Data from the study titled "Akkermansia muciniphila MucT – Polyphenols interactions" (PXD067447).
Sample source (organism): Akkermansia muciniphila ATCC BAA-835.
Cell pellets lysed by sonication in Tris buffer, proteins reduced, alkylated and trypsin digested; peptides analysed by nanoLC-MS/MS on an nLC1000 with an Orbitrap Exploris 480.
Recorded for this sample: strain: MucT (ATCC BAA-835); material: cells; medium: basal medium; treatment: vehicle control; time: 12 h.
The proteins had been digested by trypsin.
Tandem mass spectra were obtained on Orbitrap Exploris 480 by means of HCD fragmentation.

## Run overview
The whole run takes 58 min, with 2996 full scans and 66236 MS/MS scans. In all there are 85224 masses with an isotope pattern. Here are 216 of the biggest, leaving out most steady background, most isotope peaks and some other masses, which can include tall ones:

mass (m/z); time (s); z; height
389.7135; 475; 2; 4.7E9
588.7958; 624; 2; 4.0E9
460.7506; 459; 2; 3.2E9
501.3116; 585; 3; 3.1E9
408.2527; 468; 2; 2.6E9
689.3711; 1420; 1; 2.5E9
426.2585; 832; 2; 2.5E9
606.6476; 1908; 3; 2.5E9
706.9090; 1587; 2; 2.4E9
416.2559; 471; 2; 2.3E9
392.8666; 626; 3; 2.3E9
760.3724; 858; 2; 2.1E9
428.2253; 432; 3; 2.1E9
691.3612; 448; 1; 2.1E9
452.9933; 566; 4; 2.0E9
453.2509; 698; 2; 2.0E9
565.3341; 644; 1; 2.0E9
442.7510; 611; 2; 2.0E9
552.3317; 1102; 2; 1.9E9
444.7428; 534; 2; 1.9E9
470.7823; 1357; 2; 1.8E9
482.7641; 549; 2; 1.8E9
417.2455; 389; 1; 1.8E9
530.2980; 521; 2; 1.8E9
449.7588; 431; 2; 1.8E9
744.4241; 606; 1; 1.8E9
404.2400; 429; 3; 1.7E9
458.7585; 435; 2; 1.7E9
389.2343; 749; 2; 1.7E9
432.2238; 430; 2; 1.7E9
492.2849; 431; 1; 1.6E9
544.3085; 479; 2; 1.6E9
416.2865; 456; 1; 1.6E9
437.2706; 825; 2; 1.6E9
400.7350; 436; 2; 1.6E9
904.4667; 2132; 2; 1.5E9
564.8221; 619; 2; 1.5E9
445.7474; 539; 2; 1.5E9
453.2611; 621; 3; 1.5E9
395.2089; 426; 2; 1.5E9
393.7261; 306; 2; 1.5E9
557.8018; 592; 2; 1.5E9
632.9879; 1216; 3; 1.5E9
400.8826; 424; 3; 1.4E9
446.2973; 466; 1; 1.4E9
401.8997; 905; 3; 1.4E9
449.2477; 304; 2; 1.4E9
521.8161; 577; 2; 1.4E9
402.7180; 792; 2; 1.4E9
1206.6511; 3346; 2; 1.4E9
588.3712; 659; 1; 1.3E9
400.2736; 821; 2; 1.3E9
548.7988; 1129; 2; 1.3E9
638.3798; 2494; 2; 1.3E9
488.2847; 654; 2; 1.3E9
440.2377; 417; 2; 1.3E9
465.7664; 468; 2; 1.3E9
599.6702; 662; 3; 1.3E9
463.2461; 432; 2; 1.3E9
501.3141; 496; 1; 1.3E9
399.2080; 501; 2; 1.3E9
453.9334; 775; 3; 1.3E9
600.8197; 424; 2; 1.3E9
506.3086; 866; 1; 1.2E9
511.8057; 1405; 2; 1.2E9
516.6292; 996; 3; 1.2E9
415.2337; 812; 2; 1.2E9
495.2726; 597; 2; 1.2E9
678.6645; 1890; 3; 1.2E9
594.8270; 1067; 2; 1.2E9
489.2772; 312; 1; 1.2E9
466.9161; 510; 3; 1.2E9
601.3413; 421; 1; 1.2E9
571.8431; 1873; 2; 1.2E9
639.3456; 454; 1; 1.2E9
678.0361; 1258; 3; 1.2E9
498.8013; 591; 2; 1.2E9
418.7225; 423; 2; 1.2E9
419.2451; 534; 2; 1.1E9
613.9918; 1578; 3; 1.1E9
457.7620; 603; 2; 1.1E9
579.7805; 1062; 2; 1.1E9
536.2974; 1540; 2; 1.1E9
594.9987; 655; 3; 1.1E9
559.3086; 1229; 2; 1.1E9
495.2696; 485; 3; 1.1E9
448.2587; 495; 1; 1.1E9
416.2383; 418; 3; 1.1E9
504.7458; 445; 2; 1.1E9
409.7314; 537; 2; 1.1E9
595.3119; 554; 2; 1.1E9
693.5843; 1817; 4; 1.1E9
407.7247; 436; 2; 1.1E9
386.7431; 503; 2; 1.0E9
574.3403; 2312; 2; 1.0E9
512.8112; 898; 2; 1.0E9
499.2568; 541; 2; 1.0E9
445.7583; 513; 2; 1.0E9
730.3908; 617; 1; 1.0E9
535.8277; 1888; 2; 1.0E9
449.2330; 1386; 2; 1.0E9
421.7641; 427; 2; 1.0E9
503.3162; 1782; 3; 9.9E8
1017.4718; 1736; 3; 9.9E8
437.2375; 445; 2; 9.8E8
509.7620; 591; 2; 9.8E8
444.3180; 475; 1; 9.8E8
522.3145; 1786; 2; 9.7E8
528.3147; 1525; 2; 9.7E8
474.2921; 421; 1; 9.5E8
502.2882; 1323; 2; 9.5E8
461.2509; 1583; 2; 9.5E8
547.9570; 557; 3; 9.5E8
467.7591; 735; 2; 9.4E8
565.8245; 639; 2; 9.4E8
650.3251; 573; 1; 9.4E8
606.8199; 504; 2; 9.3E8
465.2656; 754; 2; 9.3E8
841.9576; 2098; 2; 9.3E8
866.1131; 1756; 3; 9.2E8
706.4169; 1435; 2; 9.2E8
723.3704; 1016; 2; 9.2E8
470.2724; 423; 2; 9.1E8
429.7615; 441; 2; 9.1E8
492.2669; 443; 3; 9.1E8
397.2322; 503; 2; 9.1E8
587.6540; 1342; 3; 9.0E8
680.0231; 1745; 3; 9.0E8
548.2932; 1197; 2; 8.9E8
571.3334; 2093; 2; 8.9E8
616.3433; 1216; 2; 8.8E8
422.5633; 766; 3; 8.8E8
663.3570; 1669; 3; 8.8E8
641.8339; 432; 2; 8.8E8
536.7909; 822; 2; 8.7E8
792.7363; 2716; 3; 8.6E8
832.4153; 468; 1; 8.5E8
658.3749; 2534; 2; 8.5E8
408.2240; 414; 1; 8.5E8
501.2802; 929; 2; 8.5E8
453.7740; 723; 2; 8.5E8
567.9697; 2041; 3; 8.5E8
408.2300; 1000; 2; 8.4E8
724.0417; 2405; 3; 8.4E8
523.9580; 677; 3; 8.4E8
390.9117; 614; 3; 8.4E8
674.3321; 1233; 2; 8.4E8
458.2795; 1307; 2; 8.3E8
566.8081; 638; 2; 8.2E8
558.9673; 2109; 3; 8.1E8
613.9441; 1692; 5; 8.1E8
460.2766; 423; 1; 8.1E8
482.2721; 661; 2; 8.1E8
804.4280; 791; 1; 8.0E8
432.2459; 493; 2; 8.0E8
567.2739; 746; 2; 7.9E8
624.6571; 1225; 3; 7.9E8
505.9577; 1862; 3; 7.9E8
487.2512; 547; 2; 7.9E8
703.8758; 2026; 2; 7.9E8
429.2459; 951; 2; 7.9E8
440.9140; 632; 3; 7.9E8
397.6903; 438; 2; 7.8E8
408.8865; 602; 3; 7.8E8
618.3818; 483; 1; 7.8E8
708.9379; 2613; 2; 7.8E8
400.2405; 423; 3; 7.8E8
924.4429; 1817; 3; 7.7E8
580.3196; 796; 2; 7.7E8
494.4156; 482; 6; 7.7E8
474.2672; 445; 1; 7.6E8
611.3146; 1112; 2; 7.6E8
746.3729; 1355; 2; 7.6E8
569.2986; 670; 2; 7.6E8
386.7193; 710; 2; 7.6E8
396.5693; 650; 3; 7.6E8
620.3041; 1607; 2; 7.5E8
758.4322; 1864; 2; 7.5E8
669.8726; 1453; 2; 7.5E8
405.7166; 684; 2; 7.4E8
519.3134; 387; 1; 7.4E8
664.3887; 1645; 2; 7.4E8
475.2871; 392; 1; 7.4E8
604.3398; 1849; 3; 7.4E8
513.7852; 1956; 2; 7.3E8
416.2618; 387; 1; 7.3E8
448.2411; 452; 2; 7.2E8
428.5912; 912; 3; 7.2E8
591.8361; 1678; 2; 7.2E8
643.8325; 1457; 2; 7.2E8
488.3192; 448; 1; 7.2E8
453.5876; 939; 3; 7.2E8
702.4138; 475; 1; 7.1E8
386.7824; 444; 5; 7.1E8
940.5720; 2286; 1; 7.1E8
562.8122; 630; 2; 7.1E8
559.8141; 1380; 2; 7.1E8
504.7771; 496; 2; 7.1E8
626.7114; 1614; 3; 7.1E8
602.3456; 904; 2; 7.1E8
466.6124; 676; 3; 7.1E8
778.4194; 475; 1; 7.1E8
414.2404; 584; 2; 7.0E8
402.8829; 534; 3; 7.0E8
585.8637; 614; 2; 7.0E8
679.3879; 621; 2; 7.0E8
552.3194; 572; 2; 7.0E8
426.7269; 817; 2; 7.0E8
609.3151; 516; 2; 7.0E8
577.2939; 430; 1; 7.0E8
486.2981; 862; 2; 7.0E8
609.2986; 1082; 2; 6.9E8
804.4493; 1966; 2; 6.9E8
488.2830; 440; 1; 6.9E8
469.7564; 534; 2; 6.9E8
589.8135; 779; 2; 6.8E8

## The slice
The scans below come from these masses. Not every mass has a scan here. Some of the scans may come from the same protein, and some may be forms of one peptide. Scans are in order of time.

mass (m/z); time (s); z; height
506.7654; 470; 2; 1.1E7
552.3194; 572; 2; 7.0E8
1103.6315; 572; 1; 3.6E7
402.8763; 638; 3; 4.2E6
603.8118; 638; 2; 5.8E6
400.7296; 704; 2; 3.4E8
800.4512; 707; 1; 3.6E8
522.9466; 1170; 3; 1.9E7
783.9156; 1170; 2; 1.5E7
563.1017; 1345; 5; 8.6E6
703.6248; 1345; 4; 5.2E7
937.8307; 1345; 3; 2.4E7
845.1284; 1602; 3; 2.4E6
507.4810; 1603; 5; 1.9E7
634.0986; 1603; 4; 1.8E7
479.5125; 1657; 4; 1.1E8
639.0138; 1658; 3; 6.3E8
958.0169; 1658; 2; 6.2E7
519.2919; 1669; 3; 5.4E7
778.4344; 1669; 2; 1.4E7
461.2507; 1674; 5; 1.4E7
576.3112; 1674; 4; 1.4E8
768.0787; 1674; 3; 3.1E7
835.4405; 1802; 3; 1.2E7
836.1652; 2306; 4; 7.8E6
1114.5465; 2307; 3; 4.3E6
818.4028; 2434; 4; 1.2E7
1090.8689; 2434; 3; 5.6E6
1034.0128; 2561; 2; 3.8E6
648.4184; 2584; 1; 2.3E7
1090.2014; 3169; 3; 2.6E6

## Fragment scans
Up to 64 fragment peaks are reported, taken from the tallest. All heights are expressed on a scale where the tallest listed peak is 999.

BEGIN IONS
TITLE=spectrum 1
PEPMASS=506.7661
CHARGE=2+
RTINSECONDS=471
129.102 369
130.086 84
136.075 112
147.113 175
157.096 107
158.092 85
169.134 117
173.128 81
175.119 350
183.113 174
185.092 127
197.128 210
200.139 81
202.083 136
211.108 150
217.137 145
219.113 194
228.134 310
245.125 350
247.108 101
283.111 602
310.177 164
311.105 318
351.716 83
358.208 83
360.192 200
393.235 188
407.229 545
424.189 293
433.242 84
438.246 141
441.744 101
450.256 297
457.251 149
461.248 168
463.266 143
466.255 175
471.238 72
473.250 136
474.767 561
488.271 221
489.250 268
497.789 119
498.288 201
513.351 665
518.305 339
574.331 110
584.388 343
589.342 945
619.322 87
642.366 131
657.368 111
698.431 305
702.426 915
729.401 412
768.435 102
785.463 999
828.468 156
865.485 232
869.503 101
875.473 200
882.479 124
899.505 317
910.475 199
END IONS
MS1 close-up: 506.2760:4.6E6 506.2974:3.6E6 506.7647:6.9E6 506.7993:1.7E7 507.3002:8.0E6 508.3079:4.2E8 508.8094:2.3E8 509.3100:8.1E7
Proposed peptide: M[Oxidation]YLASQRK - 0.99
Protein: Transcriptional regulator, DeoR family (Amuc_0468, B2UNT6)
Identified fragments: 129.102 -> y(1)-H2O, 130.086 -> y(1)-NH3, 136.075 -> imm. Y, 147.113 -> y(1), 247.108 -> b(2)-CH4SO, 283.111 -> a(2), 311.105 -> b(2), 351.716 -> y(6)(2+), 360.192 -> b(3)-CH4SO, 424.189 -> b(3), 433.242 -> y(7)(2+), 474.767 -> precursor-CH4SO(2+), 518.305 -> y(4), 589.342 -> y(5), 702.426 -> y(6), 865.485 -> y(7)

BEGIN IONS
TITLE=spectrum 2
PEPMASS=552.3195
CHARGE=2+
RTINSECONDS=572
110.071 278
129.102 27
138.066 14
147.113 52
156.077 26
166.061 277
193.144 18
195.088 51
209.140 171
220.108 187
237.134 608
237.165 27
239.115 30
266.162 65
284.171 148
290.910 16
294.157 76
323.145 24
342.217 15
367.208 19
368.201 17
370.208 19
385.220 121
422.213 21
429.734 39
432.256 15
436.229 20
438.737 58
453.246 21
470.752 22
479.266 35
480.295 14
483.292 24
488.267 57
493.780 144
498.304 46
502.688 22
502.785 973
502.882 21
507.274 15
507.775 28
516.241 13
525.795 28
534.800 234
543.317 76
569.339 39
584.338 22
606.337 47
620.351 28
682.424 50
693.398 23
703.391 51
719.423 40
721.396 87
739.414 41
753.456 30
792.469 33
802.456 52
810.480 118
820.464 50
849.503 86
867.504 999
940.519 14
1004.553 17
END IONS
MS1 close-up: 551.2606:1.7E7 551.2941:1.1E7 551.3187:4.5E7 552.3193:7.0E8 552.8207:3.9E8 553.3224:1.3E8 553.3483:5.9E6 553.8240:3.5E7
Proposed peptide: VHGGALALTHK - 0.99
Protein: Transcriptional regulator, DeoR family (Amuc_0468, B2UNT6)
Identified fragments: 110.071 -> imm. H, 129.102 -> y(1)-H2O, 147.113 -> y(1), 195.088 -> internal HG, 209.140 -> a(2), 237.134 -> b(2), 239.115 -> internal TH, 266.162 -> a(3), 284.171 -> y(2), 294.157 -> b(3), 323.145 -> internal HGGA, 367.208 -> y(3)-H2O, 385.220 -> y(3), 422.213 -> b(5), 479.266 -> b(10)(2+), 480.295 -> y(4)-H2O, 493.780 -> y(10)-H2O(2+), 498.304 -> y(4), 502.785 -> y(10)(2+), 543.317 -> precursor-H2O(2+), 569.339 -> y(5), 606.337 -> b(7), 682.424 -> y(6), 719.423 -> b(8), 753.456 -> y(7), 792.469 -> y(8)-H2O, 802.456 -> b(9)-H2O, 810.480 -> y(8), 820.464 -> b(9), 849.503 -> y(9)-H2O, 867.504 -> y(9), 1004.553 -> y(10)

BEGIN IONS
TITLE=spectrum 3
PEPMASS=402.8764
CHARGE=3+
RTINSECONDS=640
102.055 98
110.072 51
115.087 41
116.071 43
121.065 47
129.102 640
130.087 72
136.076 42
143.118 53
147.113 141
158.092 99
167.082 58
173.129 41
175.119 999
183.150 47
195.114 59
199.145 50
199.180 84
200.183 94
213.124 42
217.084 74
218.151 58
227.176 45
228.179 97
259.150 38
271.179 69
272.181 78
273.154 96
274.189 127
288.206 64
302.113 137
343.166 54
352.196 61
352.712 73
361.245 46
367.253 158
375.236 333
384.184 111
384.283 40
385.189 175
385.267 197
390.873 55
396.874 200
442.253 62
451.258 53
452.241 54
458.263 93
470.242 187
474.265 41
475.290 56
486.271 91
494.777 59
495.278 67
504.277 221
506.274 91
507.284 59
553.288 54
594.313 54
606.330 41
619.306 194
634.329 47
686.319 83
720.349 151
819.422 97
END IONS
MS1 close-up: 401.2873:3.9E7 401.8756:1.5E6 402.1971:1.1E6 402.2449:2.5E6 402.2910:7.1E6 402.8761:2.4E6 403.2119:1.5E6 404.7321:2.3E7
Proposed peptide: QMKVTDETVR - 0.99
Protein: Transcriptional regulator, DeoR family (Amuc_0468, B2UNT6)
Identified fragments: 102.055 -> imm. E, 158.092 -> y(1)-NH3, 175.119 -> y(1), 217.084 -> internal TD, 274.189 -> y(2), 343.166 -> b(6)-H2O(2+), 375.236 -> y(3), 396.874 -> precursor-H2O(3+), 470.242 -> b(4)-NH3, 474.265 -> y(8)(2+), 486.271 -> y(4)-H2O, 504.277 -> y(4), 619.306 -> y(5), 686.319 -> b(6)-NH3, 720.349 -> y(6), 819.422 -> y(7)

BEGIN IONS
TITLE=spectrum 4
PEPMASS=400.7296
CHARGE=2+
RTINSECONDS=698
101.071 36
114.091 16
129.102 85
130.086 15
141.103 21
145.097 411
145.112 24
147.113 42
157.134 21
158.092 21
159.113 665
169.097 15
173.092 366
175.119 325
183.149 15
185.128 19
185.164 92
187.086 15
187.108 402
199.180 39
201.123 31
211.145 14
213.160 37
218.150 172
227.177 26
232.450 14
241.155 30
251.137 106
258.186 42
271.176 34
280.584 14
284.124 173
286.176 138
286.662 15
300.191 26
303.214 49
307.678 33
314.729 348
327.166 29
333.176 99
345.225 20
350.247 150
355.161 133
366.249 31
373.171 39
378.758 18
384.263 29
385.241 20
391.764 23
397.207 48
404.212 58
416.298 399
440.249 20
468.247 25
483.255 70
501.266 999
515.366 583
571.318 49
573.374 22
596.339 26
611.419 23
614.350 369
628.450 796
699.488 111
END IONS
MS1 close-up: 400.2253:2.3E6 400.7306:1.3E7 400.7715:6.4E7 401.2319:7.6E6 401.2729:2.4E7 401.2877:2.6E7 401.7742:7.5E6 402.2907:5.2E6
Proposed peptide: SVIPADAK - 0.99
Protein: Transcriptional regulator, DeoR family (Amuc_0468, B2UNT6)
Identified fragments: 129.102 -> y(1)-H2O, 130.086 -> y(1)-NH3, 147.113 -> y(1), 159.113 -> a(2), 169.097 -> b(2)-H2O, 187.108 -> b(2), 201.123 -> y(2)-NH3, 218.150 -> y(2), 251.137 -> y(5)(2+), 284.124 -> internal PAD, 300.191 -> b(3), 307.678 -> y(6)(2+), 333.176 -> y(3), 355.161 -> internal PADA, 397.207 -> internal IPAD, 404.212 -> y(4), 483.255 -> y(5)-H2O, 501.266 -> y(5), 596.339 -> y(6)-H2O, 614.350 -> y(6)

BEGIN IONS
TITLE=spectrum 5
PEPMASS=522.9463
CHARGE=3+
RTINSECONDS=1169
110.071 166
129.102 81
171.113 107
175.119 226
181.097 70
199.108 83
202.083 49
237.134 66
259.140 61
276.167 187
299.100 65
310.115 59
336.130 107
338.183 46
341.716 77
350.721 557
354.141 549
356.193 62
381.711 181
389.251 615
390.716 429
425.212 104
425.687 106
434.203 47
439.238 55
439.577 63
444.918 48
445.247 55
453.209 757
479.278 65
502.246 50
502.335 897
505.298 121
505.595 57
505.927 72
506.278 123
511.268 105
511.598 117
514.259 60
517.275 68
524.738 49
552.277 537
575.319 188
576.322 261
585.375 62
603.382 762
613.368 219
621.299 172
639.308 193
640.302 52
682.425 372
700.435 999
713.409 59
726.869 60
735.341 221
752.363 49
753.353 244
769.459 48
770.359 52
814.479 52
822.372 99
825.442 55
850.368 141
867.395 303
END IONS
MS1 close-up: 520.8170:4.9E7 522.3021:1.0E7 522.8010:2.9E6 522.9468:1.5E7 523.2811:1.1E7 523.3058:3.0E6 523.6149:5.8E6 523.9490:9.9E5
Proposed peptide: DTHVVSNNPTLLTR - 0.99
Protein: Transcriptional regulator, DeoR family (Amuc_0468, B2UNT6)
Identified fragments: 110.071 -> imm. H, 171.113 -> internal PT-CO, 175.119 -> y(1), 181.097 -> internal PT-H2O, 199.108 -> internal PT, 202.083 -> internal SN, 237.134 -> internal HV, 259.140 -> y(2)-NH3, 276.167 -> y(2), 336.130 -> b(3)-H2O, 338.183 -> internal THV, 341.716 -> y(6)-H2O(2+), 350.721 -> y(6)(2+), 354.141 -> b(3), 389.251 -> y(3), 425.212 -> a(4), 425.687 -> b(8)-NH3(2+), 434.203 -> b(8)(2+), 453.209 -> b(4), 502.335 -> y(4), 517.275 -> precursor-NH3(3+), 524.738 -> b(10)-NH3(2+), 552.277 -> b(5), 585.375 -> y(5)-H2O, 603.382 -> y(5), 621.299 -> b(6)-H2O, 639.308 -> b(6), 682.425 -> y(6)-H2O, 700.435 -> y(6), 735.341 -> b(7)-H2O, 753.353 -> b(7), 814.479 -> y(7), 850.368 -> b(8)-NH3, 867.395 -> b(8)

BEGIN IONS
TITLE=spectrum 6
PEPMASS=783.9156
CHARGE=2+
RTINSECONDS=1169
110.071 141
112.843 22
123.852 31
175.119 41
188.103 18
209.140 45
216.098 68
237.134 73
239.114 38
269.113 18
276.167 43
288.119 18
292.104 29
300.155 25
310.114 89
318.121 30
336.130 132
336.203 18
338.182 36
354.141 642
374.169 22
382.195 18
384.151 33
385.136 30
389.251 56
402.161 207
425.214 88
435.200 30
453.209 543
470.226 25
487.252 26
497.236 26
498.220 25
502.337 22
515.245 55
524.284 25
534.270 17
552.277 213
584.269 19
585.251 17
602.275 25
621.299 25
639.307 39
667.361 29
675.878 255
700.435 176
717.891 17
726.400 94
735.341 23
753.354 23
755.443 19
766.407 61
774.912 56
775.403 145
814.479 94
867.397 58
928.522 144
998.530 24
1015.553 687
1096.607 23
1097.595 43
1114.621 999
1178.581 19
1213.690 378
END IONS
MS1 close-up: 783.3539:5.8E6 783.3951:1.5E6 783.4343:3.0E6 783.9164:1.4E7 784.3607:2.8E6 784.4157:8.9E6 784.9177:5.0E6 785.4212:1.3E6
Same neutral mass as scan 5, at another charge and at about the same time. Shared peaks include that scan's b(7), b(8), y(1), y(2), y(3), y(4), y(6) and y(7).
Proposed peptide: DTHVVSNNPTLLTR - 0.99
Protein: Transcriptional regulator, DeoR family (Amuc_0468, B2UNT6)
Identified fragments: 110.071 -> imm. H, 175.119 -> y(1), 209.140 -> internal HV-CO, 237.134 -> internal HV, 239.114 -> internal TH, 276.167 -> y(2), 336.130 -> b(3)-H2O, 336.203 -> internal HVV, 338.182 -> internal THV, 354.141 -> b(3), 389.251 -> y(3), 425.214 -> a(4), 435.200 -> b(4)-H2O, 453.209 -> b(4), 502.337 -> y(4), 524.284 -> a(5), 534.270 -> b(5)-H2O, 552.277 -> b(5), 621.299 -> b(6)-H2O, 639.307 -> b(6), 667.361 -> y(12)-NH3(2+), 675.878 -> y(12)(2+), 700.435 -> y(6), 717.891 -> y(13)-NH3(2+), 726.400 -> y(13)(2+), 735.341 -> b(7)-H2O, 753.354 -> b(7), 774.912 -> precursor-H2O(2+), 775.403 -> precursor-NH3(2+), 814.479 -> y(7), 867.397 -> b(8), 928.522 -> y(8), 998.530 -> y(9)-NH3, 1015.553 -> y(9), 1096.607 -> y(10)-H2O, 1097.595 -> y(10)-NH3, 1114.621 -> y(10), 1178.581 -> b(11), 1213.690 -> y(11)

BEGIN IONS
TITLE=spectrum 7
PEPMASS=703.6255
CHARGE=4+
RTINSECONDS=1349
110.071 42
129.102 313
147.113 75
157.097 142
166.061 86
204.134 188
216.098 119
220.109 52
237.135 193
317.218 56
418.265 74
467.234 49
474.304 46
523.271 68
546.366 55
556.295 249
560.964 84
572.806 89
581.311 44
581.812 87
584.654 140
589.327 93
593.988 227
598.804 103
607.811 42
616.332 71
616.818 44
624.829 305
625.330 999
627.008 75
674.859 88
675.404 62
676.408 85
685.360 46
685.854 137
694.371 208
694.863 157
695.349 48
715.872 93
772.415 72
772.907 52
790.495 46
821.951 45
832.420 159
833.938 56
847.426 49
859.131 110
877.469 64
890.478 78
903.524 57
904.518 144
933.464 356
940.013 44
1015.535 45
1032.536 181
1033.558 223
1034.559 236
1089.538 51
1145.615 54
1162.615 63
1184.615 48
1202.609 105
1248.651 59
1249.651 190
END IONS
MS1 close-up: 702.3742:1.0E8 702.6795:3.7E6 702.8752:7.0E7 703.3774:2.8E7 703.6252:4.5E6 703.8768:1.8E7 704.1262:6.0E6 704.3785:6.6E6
Proposed peptide: VHGGALALTHKSLHEDIVTQDDVSIR - 0.90
Protein: Transcriptional regulator, DeoR family (Amuc_0468, B2UNT6)
Identified fragments: 110.071 -> imm. H, 237.135 -> b(2), 467.234 -> y(8)(2+), 474.304 -> y(4), 556.295 -> b(16)(3+), 589.327 -> y(5), 593.988 -> b(17)(3+), 627.008 -> b(18)(3+), 695.349 -> y(12)(2+), 832.420 -> y(7), 833.938 -> b(16)(2+), 859.131 -> y(24)(3+), 890.478 -> b(17)(2+), 933.464 -> y(8), 940.013 -> b(18)(2+), 1032.536 -> y(9), 1145.615 -> y(10)
Likely co-fragmented peptide: GVSQEDIEKTLGK, charge 2, m/z 702.37; its peaks: 147.113 -> y(1), 157.097 -> b(2), 204.134 -> y(2), 317.218 -> y(3), 418.265 -> y(4), 546.366 -> y(5), 675.404 -> y(6)

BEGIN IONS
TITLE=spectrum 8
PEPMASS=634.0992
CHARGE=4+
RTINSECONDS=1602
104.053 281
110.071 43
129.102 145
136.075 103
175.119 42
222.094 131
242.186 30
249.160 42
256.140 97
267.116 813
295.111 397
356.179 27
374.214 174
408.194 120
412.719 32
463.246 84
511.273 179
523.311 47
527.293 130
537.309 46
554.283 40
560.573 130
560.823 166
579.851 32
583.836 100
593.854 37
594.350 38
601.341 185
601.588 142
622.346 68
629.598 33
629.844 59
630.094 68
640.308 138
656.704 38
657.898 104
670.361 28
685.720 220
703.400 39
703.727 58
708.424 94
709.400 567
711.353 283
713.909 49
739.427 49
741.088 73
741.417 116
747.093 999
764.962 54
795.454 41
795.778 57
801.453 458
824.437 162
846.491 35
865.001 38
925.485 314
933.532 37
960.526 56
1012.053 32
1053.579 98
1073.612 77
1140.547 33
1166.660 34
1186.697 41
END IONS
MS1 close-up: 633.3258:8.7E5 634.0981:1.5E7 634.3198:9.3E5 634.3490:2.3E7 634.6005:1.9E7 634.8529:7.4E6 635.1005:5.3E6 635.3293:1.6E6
Proposed peptide: MYLASQRKEFILKTLAEHGAAR - 0.99
Protein: Transcriptional regulator, DeoR family (Amuc_0468, B2UNT6)
Identified fragments: 104.053 -> imm. M, 110.071 -> imm. H, 136.075 -> imm. Y, 175.119 -> y(1), 242.186 -> internal LK, 256.140 -> y(5)(2+), 267.116 -> a(2), 295.111 -> b(2), 356.179 -> y(7)(2+), 374.214 -> y(4), 408.194 -> b(3), 412.719 -> y(8)(2+), 463.246 -> y(9)(2+), 511.273 -> y(5), 527.293 -> y(10)(2+), 554.283 -> b(9)(2+), 560.573 -> y(20)(4+), 560.823 -> y(20)(4+) iso1, 583.836 -> y(11)(2+), 601.341 -> y(21)(4+), 601.588 -> y(21)(4+) iso1, 629.598 -> precursor-H2O(4+), 629.844 -> precursor-NH3(4+), 630.094 -> precursor-NH3(4+) iso1, 656.704 -> y(17)(3+), 685.720 -> y(18)(3+), 709.400 -> y(19)(3+), 711.353 -> y(7), 713.909 -> y(13)(2+), 747.093 -> y(20)(3+), 801.453 -> y(21)(3+), 824.437 -> y(8), 925.485 -> y(9), 1012.053 -> b(17)(2+), 1053.579 -> y(10), 1166.660 -> y(11)

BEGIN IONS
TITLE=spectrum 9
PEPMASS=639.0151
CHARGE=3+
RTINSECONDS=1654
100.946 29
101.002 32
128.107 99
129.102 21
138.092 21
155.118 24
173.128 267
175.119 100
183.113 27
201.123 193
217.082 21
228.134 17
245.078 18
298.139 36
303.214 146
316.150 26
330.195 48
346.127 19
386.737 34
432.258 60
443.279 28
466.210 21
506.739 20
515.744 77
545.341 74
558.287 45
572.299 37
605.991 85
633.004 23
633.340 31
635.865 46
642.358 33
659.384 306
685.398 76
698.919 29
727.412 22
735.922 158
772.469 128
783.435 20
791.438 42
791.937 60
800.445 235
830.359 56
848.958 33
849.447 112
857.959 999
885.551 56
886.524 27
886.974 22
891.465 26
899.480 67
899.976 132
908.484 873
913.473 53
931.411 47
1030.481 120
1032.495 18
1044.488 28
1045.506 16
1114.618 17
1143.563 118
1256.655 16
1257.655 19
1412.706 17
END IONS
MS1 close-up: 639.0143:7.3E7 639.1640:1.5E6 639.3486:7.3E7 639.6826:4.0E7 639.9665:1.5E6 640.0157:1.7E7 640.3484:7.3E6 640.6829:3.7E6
Proposed peptide: VTDETVRNDLINLEKR - 0.99
Protein: Transcriptional regulator, DeoR family (Amuc_0468, B2UNT6)
Identified fragments: 173.128 -> a(2), 175.119 -> y(1), 183.113 -> b(2)-H2O, 201.123 -> b(2), 217.082 -> internal TD, 228.134 -> internal IN, 245.078 -> internal DE, 298.139 -> b(3)-H2O, 303.214 -> y(2), 316.150 -> b(3), 330.195 -> y(5)(2+), 346.127 -> internal TDE, 386.737 -> y(6)(2+), 432.258 -> y(3), 443.279 -> y(7)(2+), 506.739 -> b(9)-H2O(2+), 515.744 -> b(9)(2+), 545.341 -> y(4), 605.991 -> y(15)(3+), 633.004 -> precursor-H2O(3+), 633.340 -> precursor-NH3(3+), 635.865 -> y(10)(2+), 642.358 -> y(5)-NH3, 659.384 -> y(5), 685.398 -> y(11)(2+), 727.412 -> y(12)-NH3(2+), 735.922 -> y(12)(2+), 772.469 -> y(6), 791.438 -> y(13)-H2O(2+), 791.937 -> y(13)-NH3(2+), 800.445 -> y(13)(2+), 848.958 -> y(14)-H2O(2+), 849.447 -> y(14)-NH3(2+), 857.959 -> y(14)(2+), 885.551 -> y(7), 899.480 -> y(15)-H2O(2+), 899.976 -> y(15)-NH3(2+), 908.484 -> y(15)(2+), 1030.481 -> b(9), 1114.618 -> y(9), 1143.563 -> b(10), 1256.655 -> b(11), 1257.655 -> b(11) iso1

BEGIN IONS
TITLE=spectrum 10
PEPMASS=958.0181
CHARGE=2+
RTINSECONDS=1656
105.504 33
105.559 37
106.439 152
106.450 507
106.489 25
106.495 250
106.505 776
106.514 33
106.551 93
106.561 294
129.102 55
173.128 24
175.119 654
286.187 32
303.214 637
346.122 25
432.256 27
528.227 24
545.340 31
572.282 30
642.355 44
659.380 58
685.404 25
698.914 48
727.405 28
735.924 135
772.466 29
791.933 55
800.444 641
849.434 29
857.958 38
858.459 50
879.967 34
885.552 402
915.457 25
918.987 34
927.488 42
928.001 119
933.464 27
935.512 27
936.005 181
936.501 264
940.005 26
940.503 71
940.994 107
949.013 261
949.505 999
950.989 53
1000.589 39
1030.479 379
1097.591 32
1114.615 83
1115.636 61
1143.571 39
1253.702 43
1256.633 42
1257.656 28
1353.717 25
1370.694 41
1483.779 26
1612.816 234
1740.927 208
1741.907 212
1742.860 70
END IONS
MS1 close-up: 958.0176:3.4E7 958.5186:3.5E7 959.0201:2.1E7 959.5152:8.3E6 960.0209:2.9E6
Same neutral mass as scan 9, at another charge and at about the same time. The peaks in common include scan 9's y(5), y(6), y(7), y(9), y(11)(2+), y(12)(2+), y(13)(2+) and y(14)(2+).
Proposed peptide: VTDETVRNDLINLEKR - 0.99
Protein: Transcriptional regulator, DeoR family (Amuc_0468, B2UNT6)
Identified fragments: 173.128 -> a(2), 175.119 -> y(1), 286.187 -> y(2)-NH3, 303.214 -> y(2), 346.122 -> internal TDE, 432.256 -> y(3), 528.227 -> b(5)-H2O, 545.340 -> y(4), 572.282 -> b(10)(2+), 642.355 -> y(5)-NH3, 659.380 -> y(5), 685.404 -> y(11)(2+), 727.405 -> y(12)-NH3(2+), 735.924 -> y(12)(2+), 772.466 -> y(6), 791.933 -> y(13)-NH3(2+), 800.444 -> y(13)(2+), 849.434 -> y(14)-NH3(2+), 857.958 -> y(14)(2+), 858.459 -> y(14)(2+) iso1, 885.552 -> y(7), 915.457 -> b(8), 949.013 -> precursor-H2O(2+), 949.505 -> precursor-NH3(2+), 1000.589 -> y(8), 1030.479 -> b(9), 1097.591 -> y(9)-NH3, 1114.615 -> y(9), 1143.571 -> b(10), 1253.702 -> y(10)-NH3, 1256.633 -> b(11), 1370.694 -> b(12), 1483.779 -> b(13), 1612.816 -> b(14), 1740.927 -> b(15)

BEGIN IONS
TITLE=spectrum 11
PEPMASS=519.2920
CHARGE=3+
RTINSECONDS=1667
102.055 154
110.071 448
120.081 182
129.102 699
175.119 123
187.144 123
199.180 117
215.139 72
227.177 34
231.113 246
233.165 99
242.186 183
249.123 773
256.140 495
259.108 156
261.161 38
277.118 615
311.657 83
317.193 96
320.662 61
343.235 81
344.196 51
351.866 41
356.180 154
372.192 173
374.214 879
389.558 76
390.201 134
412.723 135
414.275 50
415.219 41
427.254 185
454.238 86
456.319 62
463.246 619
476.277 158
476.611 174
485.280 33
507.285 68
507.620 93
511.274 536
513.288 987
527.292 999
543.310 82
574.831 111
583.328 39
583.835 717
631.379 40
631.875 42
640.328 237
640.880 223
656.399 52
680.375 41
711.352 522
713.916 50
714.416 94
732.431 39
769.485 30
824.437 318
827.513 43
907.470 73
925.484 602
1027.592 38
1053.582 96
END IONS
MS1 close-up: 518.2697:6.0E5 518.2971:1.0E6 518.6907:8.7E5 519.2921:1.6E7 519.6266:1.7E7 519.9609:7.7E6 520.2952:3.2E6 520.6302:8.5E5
Relative to scan 8, this peptide measures about 977.51 Da lighter. Recurring here: scan 8's y(8), y(8)(2+), y(9), y(9)(2+), y(10), y(10)(2+), y(11)(2+) and y(13)(2+).
Proposed peptide: EFILKTLAEHGAAR - 0.99
Protein: Transcriptional regulator, DeoR family (Amuc_0468, B2UNT6)
Identified fragments: 102.055 -> a(1), 110.071 -> imm. H, 120.081 -> imm. F, 175.119 -> y(1), 187.144 -> internal TL-CO, 199.180 -> internal IL-CO, 215.139 -> internal TL, 227.177 -> internal IL, 233.165 -> internal FI-CO, 242.186 -> internal LK, 249.123 -> a(2), 256.140 -> y(5)(2+), 259.108 -> b(2)-H2O, 261.161 -> internal FI, 277.118 -> b(2), 311.657 -> y(6)-H2O(2+), 317.193 -> y(3), 320.662 -> y(6)(2+), 343.235 -> internal LKT, 356.180 -> y(7)(2+), 372.192 -> b(3)-H2O, 374.214 -> y(4), 389.558 -> y(11)(3+), 390.201 -> b(3), 412.723 -> y(8)(2+), 415.219 -> internal TLAE, 427.254 -> y(12)(3+), 454.238 -> y(9)-H2O(2+), 456.319 -> internal ILKT, 463.246 -> y(9)(2+), 476.277 -> y(13)(3+), 476.611 -> y(13)(3+) iso1, 485.280 -> b(4)-H2O, 511.274 -> y(5), 513.288 -> precursor-H2O(3+), 527.292 -> y(10)(2+), 574.831 -> y(11)-H2O(2+), 583.835 -> y(11)(2+), 631.379 -> b(5), 711.352 -> y(7), 713.916 -> y(13)(2+), 714.416 -> b(6)-H2O, 732.431 -> b(6), 824.437 -> y(8), 907.470 -> y(9)-H2O, 925.484 -> y(9), 1053.582 -> y(10)

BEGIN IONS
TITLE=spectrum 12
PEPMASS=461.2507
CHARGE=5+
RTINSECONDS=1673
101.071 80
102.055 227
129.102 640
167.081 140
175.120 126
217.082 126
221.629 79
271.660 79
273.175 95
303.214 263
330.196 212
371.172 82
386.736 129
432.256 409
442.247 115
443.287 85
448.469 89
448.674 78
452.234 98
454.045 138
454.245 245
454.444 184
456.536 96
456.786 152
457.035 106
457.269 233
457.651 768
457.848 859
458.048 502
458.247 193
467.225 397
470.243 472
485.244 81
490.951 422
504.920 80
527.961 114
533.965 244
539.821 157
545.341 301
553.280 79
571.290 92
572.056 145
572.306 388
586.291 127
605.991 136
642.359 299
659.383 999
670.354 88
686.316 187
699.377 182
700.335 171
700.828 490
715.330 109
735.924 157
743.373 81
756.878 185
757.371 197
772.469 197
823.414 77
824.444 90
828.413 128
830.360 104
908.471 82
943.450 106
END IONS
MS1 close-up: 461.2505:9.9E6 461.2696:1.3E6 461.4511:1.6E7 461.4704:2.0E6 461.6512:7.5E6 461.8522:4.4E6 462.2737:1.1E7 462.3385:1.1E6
Compared with scan 9, this peptide measures about 387.19 Da heavier. Shared peaks include scan 9's y(3), y(4), y(5), y(5)(2+), y(6), y(6)(2+), y(12)(2+) and y(15)(3+).
Proposed peptide: QMKVTDETVRNDLINLEKR - 0.99
Protein: Transcriptional regulator, DeoR family (Amuc_0468, B2UNT6)
Identified fragments: 101.071 -> a(1), 102.055 -> imm. E, 175.120 -> y(1), 217.082 -> internal TD, 273.175 -> y(4)(2+), 303.214 -> y(2), 330.196 -> y(5)(2+), 371.172 -> b(3)-NH3, 386.736 -> y(6)(2+), 432.256 -> y(3), 457.269 -> y(11)(3+), 457.651 -> precursor-H2O(5+), 457.848 -> precursor-NH3(5+), 458.048 -> precursor-NH3(5+) iso1, 458.247 -> precursor-NH3(5+) iso2, 467.225 -> b(8)(2+), 470.243 -> b(4)-NH3, 485.244 -> internal VRND, 490.951 -> y(12)(3+), 533.965 -> y(13)(3+), 545.341 -> y(4), 571.290 -> b(5)-NH3, 572.306 -> y(14)(3+), 586.291 -> b(10)-NH3(2+), 605.991 -> y(15)(3+), 642.359 -> y(5)-NH3, 659.383 -> y(5), 686.316 -> b(6)-NH3, 700.335 -> b(12)-H2O(2+), 700.828 -> b(12)-NH3(2+), 735.924 -> y(12)(2+), 756.878 -> b(13)-H2O(2+), 757.371 -> b(13)-NH3(2+), 772.469 -> y(6)

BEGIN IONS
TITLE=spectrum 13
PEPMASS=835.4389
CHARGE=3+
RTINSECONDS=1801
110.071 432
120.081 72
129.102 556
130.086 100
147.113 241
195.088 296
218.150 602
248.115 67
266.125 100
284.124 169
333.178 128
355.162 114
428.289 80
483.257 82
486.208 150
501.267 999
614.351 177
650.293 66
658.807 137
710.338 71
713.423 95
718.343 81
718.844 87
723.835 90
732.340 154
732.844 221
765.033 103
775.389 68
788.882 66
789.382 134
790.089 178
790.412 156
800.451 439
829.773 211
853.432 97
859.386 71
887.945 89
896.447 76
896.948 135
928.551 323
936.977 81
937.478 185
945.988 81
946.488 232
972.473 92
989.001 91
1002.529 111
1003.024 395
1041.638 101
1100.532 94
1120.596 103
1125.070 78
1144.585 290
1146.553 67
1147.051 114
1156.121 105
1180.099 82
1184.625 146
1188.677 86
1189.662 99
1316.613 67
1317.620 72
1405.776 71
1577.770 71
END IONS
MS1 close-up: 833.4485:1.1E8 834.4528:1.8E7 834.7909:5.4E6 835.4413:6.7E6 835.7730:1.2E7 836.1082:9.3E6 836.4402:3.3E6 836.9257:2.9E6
Against scan 4, this peptide measures about 1703.85 Da heavier. Recurring here: scan 4's y(1), y(2), y(3), y(5) and y(6).
Proposed peptide: HGAGYKNMLQSEFIKSVIPADAK - 0.99
Protein: Transcriptional regulator, DeoR family (Amuc_0468, B2UNT6)
Identified fragments: 110.071 -> imm. H, 120.081 -> imm. F, 129.102 -> y(1)-H2O, 130.086 -> y(1)-NH3, 147.113 -> y(1), 195.088 -> b(2), 218.150 -> y(2), 248.115 -> b(3)-H2O, 266.125 -> b(3), 284.124 -> internal PAD, 333.178 -> y(3), 355.162 -> internal PADA, 428.289 -> internal IKSV, 483.257 -> y(5)-H2O, 486.208 -> b(5), 501.267 -> y(5), 614.351 -> y(6), 650.293 -> b(12)-NH3(2+), 658.807 -> b(12)(2+), 710.338 -> b(7)-H2O, 713.423 -> y(7), 732.340 -> b(13)(2+), 732.844 -> b(13)(2+) iso1, 788.882 -> b(14)(2+), 800.451 -> y(8), 859.386 -> b(8), 896.447 -> b(16)(2+), 896.948 -> b(16)(2+) iso1, 928.551 -> y(9), 936.977 -> b(17)-H2O(2+), 945.988 -> b(17)(2+), 972.473 -> b(9), 1002.529 -> b(18)(2+), 1041.638 -> y(10), 1100.532 -> b(10), 1316.613 -> b(12), 1317.620 -> b(12) iso1

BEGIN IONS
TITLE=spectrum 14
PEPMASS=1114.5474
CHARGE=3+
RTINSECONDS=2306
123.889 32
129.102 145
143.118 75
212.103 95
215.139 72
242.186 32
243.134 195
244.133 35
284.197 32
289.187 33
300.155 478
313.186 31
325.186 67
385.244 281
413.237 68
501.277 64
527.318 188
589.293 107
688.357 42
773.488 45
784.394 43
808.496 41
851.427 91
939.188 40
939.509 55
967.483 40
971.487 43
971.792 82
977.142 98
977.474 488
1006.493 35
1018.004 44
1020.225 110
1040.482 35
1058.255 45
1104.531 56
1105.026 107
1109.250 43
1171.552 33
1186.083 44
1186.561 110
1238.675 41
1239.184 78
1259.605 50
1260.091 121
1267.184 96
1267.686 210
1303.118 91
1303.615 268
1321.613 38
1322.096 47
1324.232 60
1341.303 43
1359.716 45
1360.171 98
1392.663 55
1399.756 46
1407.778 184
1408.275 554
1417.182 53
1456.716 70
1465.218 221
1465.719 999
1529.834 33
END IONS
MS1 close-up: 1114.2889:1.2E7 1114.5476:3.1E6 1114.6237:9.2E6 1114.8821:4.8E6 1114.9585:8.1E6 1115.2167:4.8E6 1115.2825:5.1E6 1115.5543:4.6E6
Proposed peptide: LEGIPNLSFYC[Propionamide]TGGHFDREALVYVGQDAAK - 0.30; other - 0.70
Protein: Transcriptional regulator, DeoR family (Amuc_0468, B2UNT6), if the peptide is right
Identified fragments: 129.102 -> y(1)-H2O, 215.139 -> a(2), 243.134 -> b(2), 284.197 -> internal ALV, 289.187 -> y(3), 300.155 -> b(3), 325.186 -> internal IPN, 385.244 -> a(4), 413.237 -> b(4), 589.293 -> y(6), 688.357 -> y(7), 851.427 -> y(8), 1104.531 -> b(19)(2+), 1105.026 -> b(19)(2+) iso1, 1186.083 -> y(21)(2+), 1259.605 -> y(22)(2+), 1303.118 -> y(23)(2+), 1303.615 -> y(23)(2+) iso1, 1392.663 -> b(12)-NH3, 1456.716 -> y(26)-NH3(2+), 1465.218 -> y(26)(2+)

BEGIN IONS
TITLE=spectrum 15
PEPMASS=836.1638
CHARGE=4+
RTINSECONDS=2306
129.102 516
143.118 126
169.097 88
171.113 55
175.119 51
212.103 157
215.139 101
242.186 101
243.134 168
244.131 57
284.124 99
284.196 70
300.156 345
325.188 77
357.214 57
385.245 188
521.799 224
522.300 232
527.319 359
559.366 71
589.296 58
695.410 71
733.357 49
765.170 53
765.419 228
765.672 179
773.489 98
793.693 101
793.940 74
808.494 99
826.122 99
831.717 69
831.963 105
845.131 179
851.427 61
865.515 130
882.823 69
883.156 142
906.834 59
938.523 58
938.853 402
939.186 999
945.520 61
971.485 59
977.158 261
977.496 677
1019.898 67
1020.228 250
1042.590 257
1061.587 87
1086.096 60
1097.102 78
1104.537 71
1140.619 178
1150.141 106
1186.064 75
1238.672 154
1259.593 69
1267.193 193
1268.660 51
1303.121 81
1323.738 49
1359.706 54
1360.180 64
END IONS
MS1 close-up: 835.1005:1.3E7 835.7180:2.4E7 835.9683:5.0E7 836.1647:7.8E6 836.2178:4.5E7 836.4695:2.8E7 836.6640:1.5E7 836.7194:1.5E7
Proposed peptide: LEGIPNLSFYC[Propionamide]TGGHFDREALVYVGQDAAK - 0.30; other - 0.70
Protein: Transcriptional regulator, DeoR family (Amuc_0468, B2UNT6), if the peptide is right
Identified fragments: 129.102 -> y(1)-H2O, 215.139 -> a(2), 243.134 -> b(2), 300.156 -> b(3), 589.296 -> y(6), 851.427 -> y(8), 1104.537 -> y(20)(2+), 1186.064 -> y(21)(2+), 1259.593 -> y(22)(2+), 1303.121 -> y(23)(2+)

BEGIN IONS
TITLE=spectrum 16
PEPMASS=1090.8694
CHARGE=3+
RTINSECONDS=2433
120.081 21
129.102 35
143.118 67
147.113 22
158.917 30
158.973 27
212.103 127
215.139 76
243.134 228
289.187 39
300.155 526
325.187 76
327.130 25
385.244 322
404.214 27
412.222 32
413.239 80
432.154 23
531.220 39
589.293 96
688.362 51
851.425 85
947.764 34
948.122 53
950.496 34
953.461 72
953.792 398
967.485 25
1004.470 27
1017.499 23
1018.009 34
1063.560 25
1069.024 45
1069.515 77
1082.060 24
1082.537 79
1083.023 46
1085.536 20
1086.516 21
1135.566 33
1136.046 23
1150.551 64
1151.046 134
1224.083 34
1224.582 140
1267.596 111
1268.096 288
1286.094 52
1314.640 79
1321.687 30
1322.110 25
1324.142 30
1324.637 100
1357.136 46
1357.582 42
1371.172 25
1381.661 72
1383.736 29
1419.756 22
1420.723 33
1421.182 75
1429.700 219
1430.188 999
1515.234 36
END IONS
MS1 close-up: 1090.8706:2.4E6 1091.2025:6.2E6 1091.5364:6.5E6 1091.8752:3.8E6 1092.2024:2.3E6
Proposed peptide: LEGIPNLSFYCTGGHFDREALVYVGQDAAK - 0.99
Protein: Transcriptional regulator, DeoR family (Amuc_0468, B2UNT6)
Identified fragments: 120.081 -> imm. F, 129.102 -> y(1)-H2O, 147.113 -> y(1), 215.139 -> a(2), 243.134 -> b(2), 289.187 -> y(3), 300.155 -> b(3), 325.187 -> internal IPN, 385.244 -> a(4), 404.214 -> y(4), 412.222 -> internal PNLS, 413.239 -> b(4), 589.293 -> y(6), 688.362 -> y(7), 851.425 -> y(8), 950.496 -> y(9), 1004.470 -> b(18)(2+), 1017.499 -> y(19)(2+), 1018.009 -> y(19)(2+) iso1, 1069.024 -> y(20)(2+), 1150.551 -> y(21)(2+), 1151.046 -> y(21)(2+) iso1, 1224.083 -> y(22)(2+), 1267.596 -> y(23)(2+), 1268.096 -> y(23)(2+) iso1, 1324.142 -> y(24)(2+), 1419.756 -> y(13), 1421.182 -> y(26)-NH3(2+), 1429.700 -> y(26)(2+)

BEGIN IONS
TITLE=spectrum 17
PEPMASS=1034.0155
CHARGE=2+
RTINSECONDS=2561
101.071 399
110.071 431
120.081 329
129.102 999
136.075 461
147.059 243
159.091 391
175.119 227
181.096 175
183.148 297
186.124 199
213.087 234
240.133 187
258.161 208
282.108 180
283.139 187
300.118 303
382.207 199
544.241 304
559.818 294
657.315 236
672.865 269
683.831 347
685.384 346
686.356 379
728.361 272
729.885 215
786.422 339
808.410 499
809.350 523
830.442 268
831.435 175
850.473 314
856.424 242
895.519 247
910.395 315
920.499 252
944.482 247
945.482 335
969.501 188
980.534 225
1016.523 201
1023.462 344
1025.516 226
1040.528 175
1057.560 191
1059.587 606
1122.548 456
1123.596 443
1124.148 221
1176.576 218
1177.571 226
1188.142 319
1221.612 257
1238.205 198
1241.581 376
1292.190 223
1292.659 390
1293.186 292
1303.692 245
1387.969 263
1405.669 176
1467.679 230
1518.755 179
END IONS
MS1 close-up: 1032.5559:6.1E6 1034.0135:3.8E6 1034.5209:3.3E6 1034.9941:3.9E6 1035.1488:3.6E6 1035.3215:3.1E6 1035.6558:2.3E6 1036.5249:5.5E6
Proposed peptide: AAGSLSIDMVVLTPDCYSPK - 0.90
Protein: Transcriptional regulator, DeoR family (Amuc_0468, B2UNT6)
Identified fragments: 129.102 -> y(1)-H2O, 136.075 -> imm. Y, 382.207 -> b(5)-H2O, 809.350 -> y(7), 910.395 -> y(8), 1122.548 -> y(10), 1221.612 -> y(11), 1467.679 -> y(13)

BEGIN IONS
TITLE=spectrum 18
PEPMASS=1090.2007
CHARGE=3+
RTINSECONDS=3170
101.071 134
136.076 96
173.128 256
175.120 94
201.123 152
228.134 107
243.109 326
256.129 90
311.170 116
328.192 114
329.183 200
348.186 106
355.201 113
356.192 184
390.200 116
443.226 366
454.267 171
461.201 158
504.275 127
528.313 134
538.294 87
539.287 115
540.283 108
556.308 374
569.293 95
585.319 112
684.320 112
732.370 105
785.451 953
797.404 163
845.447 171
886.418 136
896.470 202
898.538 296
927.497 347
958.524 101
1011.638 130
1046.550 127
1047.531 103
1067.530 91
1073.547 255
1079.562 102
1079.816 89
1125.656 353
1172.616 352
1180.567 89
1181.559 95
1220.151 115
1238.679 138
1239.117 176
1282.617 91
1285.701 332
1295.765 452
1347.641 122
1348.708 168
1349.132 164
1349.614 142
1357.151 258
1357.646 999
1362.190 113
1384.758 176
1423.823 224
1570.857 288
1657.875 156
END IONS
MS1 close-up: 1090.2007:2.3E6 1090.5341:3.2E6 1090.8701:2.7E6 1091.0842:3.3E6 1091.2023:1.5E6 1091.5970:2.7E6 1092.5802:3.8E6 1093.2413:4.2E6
Proposed peptide: TVQNIPASVVMFIDSSTMGYQIC[Propionamide]NHINSK - 0.35; other - 0.65
Protein: Transcriptional regulator, DeoR family (Amuc_0468, B2UNT6), if the peptide is right
Identified fragments: 101.071 -> imm. Q, 136.076 -> imm. Y, 173.128 -> a(2), 201.123 -> b(2), 311.170 -> b(3)-H2O, 329.183 -> b(3), 348.186 -> y(3), 443.226 -> b(4), 528.313 -> a(5), 538.294 -> b(5)-H2O, 539.287 -> b(5)-NH3, 556.308 -> b(5), 886.418 -> y(7), 1347.641 -> y(11), 1357.151 -> y(24)(2+)

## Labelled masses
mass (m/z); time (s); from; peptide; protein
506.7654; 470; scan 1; M[Oxidation]YLASQRK; Transcriptional regulator, DeoR family (B2UNT6)
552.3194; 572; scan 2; VHGGALALTHK; Transcriptional regulator, DeoR family (B2UNT6)
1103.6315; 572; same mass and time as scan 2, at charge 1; VHGGALALTHK; Transcriptional regulator, DeoR family (B2UNT6)
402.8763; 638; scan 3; QMKVTDETVR; Transcriptional regulator, DeoR family (B2UNT6)
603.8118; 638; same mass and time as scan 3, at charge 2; QMKVTDETVR; Transcriptional regulator, DeoR family (B2UNT6)
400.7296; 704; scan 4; SVIPADAK; Transcriptional regulator, DeoR family (B2UNT6)
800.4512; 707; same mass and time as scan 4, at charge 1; SVIPADAK; Transcriptional regulator, DeoR family (B2UNT6)
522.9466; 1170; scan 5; DTHVVSNNPTLLTR; Transcriptional regulator, DeoR family (B2UNT6)
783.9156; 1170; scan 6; DTHVVSNNPTLLTR; Transcriptional regulator, DeoR family (B2UNT6)
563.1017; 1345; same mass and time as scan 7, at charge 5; VHGGALALTHKSLHEDIVTQDDVSIR; Transcriptional regulator, DeoR family (B2UNT6)
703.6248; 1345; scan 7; VHGGALALTHKSLHEDIVTQDDVSIR; Transcriptional regulator, DeoR family (B2UNT6)
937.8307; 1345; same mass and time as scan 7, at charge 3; VHGGALALTHKSLHEDIVTQDDVSIR; Transcriptional regulator, DeoR family (B2UNT6)
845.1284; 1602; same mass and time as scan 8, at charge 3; MYLASQRKEFILKTLAEHGAAR; Transcriptional regulator, DeoR family (B2UNT6)
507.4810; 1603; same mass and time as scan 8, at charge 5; MYLASQRKEFILKTLAEHGAAR; Transcriptional regulator, DeoR family (B2UNT6)
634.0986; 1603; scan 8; MYLASQRKEFILKTLAEHGAAR; Transcriptional regulator, DeoR family (B2UNT6)
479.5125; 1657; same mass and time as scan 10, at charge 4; VTDETVRNDLINLEKR; Transcriptional regulator, DeoR family (B2UNT6)
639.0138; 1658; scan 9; VTDETVRNDLINLEKR; Transcriptional regulator, DeoR family (B2UNT6)
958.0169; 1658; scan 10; VTDETVRNDLINLEKR; Transcriptional regulator, DeoR family (B2UNT6)
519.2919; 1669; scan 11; EFILKTLAEHGAAR; Transcriptional regulator, DeoR family (B2UNT6)
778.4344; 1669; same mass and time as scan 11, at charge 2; EFILKTLAEHGAAR; Transcriptional regulator, DeoR family (B2UNT6)
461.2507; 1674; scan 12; QMKVTDETVRNDLINLEKR; Transcriptional regulator, DeoR family (B2UNT6)
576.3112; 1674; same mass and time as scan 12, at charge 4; QMKVTDETVRNDLINLEKR; Transcriptional regulator, DeoR family (B2UNT6)
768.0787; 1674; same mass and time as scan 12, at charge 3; QMKVTDETVRNDLINLEKR; Transcriptional regulator, DeoR family (B2UNT6)
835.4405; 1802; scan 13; HGAGYKNMLQSEFIKSVIPADAK; Transcriptional regulator, DeoR family (B2UNT6)
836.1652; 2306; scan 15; LEGIPNLSFYC[Propionamide]TGGHFDREALVYVGQDAAK (only a guess); Transcriptional regulator, DeoR family (B2UNT6), if the peptide is right
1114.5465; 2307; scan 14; LEGIPNLSFYC[Propionamide]TGGHFDREALVYVGQDAAK (only a guess); Transcriptional regulator, DeoR family (B2UNT6), if the peptide is right
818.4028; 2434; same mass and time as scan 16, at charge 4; LEGIPNLSFYCTGGHFDREALVYVGQDAAK; Transcriptional regulator, DeoR family (B2UNT6)
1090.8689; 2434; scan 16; LEGIPNLSFYCTGGHFDREALVYVGQDAAK; Transcriptional regulator, DeoR family (B2UNT6)
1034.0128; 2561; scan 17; AAGSLSIDMVVLTPDCYSPK; Transcriptional regulator, DeoR family (B2UNT6)
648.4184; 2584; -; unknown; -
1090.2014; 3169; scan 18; TVQNIPASVVMFIDSSTMGYQIC[Propionamide]NHINSK (only a guess); Transcriptional regulator, DeoR family (B2UNT6), if the peptide is right

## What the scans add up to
- Scans 1, 2, 3, 4, 5, 6, 7, 8, 9, 10, 11, 12, 13, 16 and 17: 13 peptides of Transcriptional regulator, DeoR family (Amuc_0468, B2UNT6). These scans cover residues 1-22, 29-47, 53-78 and 112-198 of its 249 residues. Scans 14, 15 and 18 may belong here too.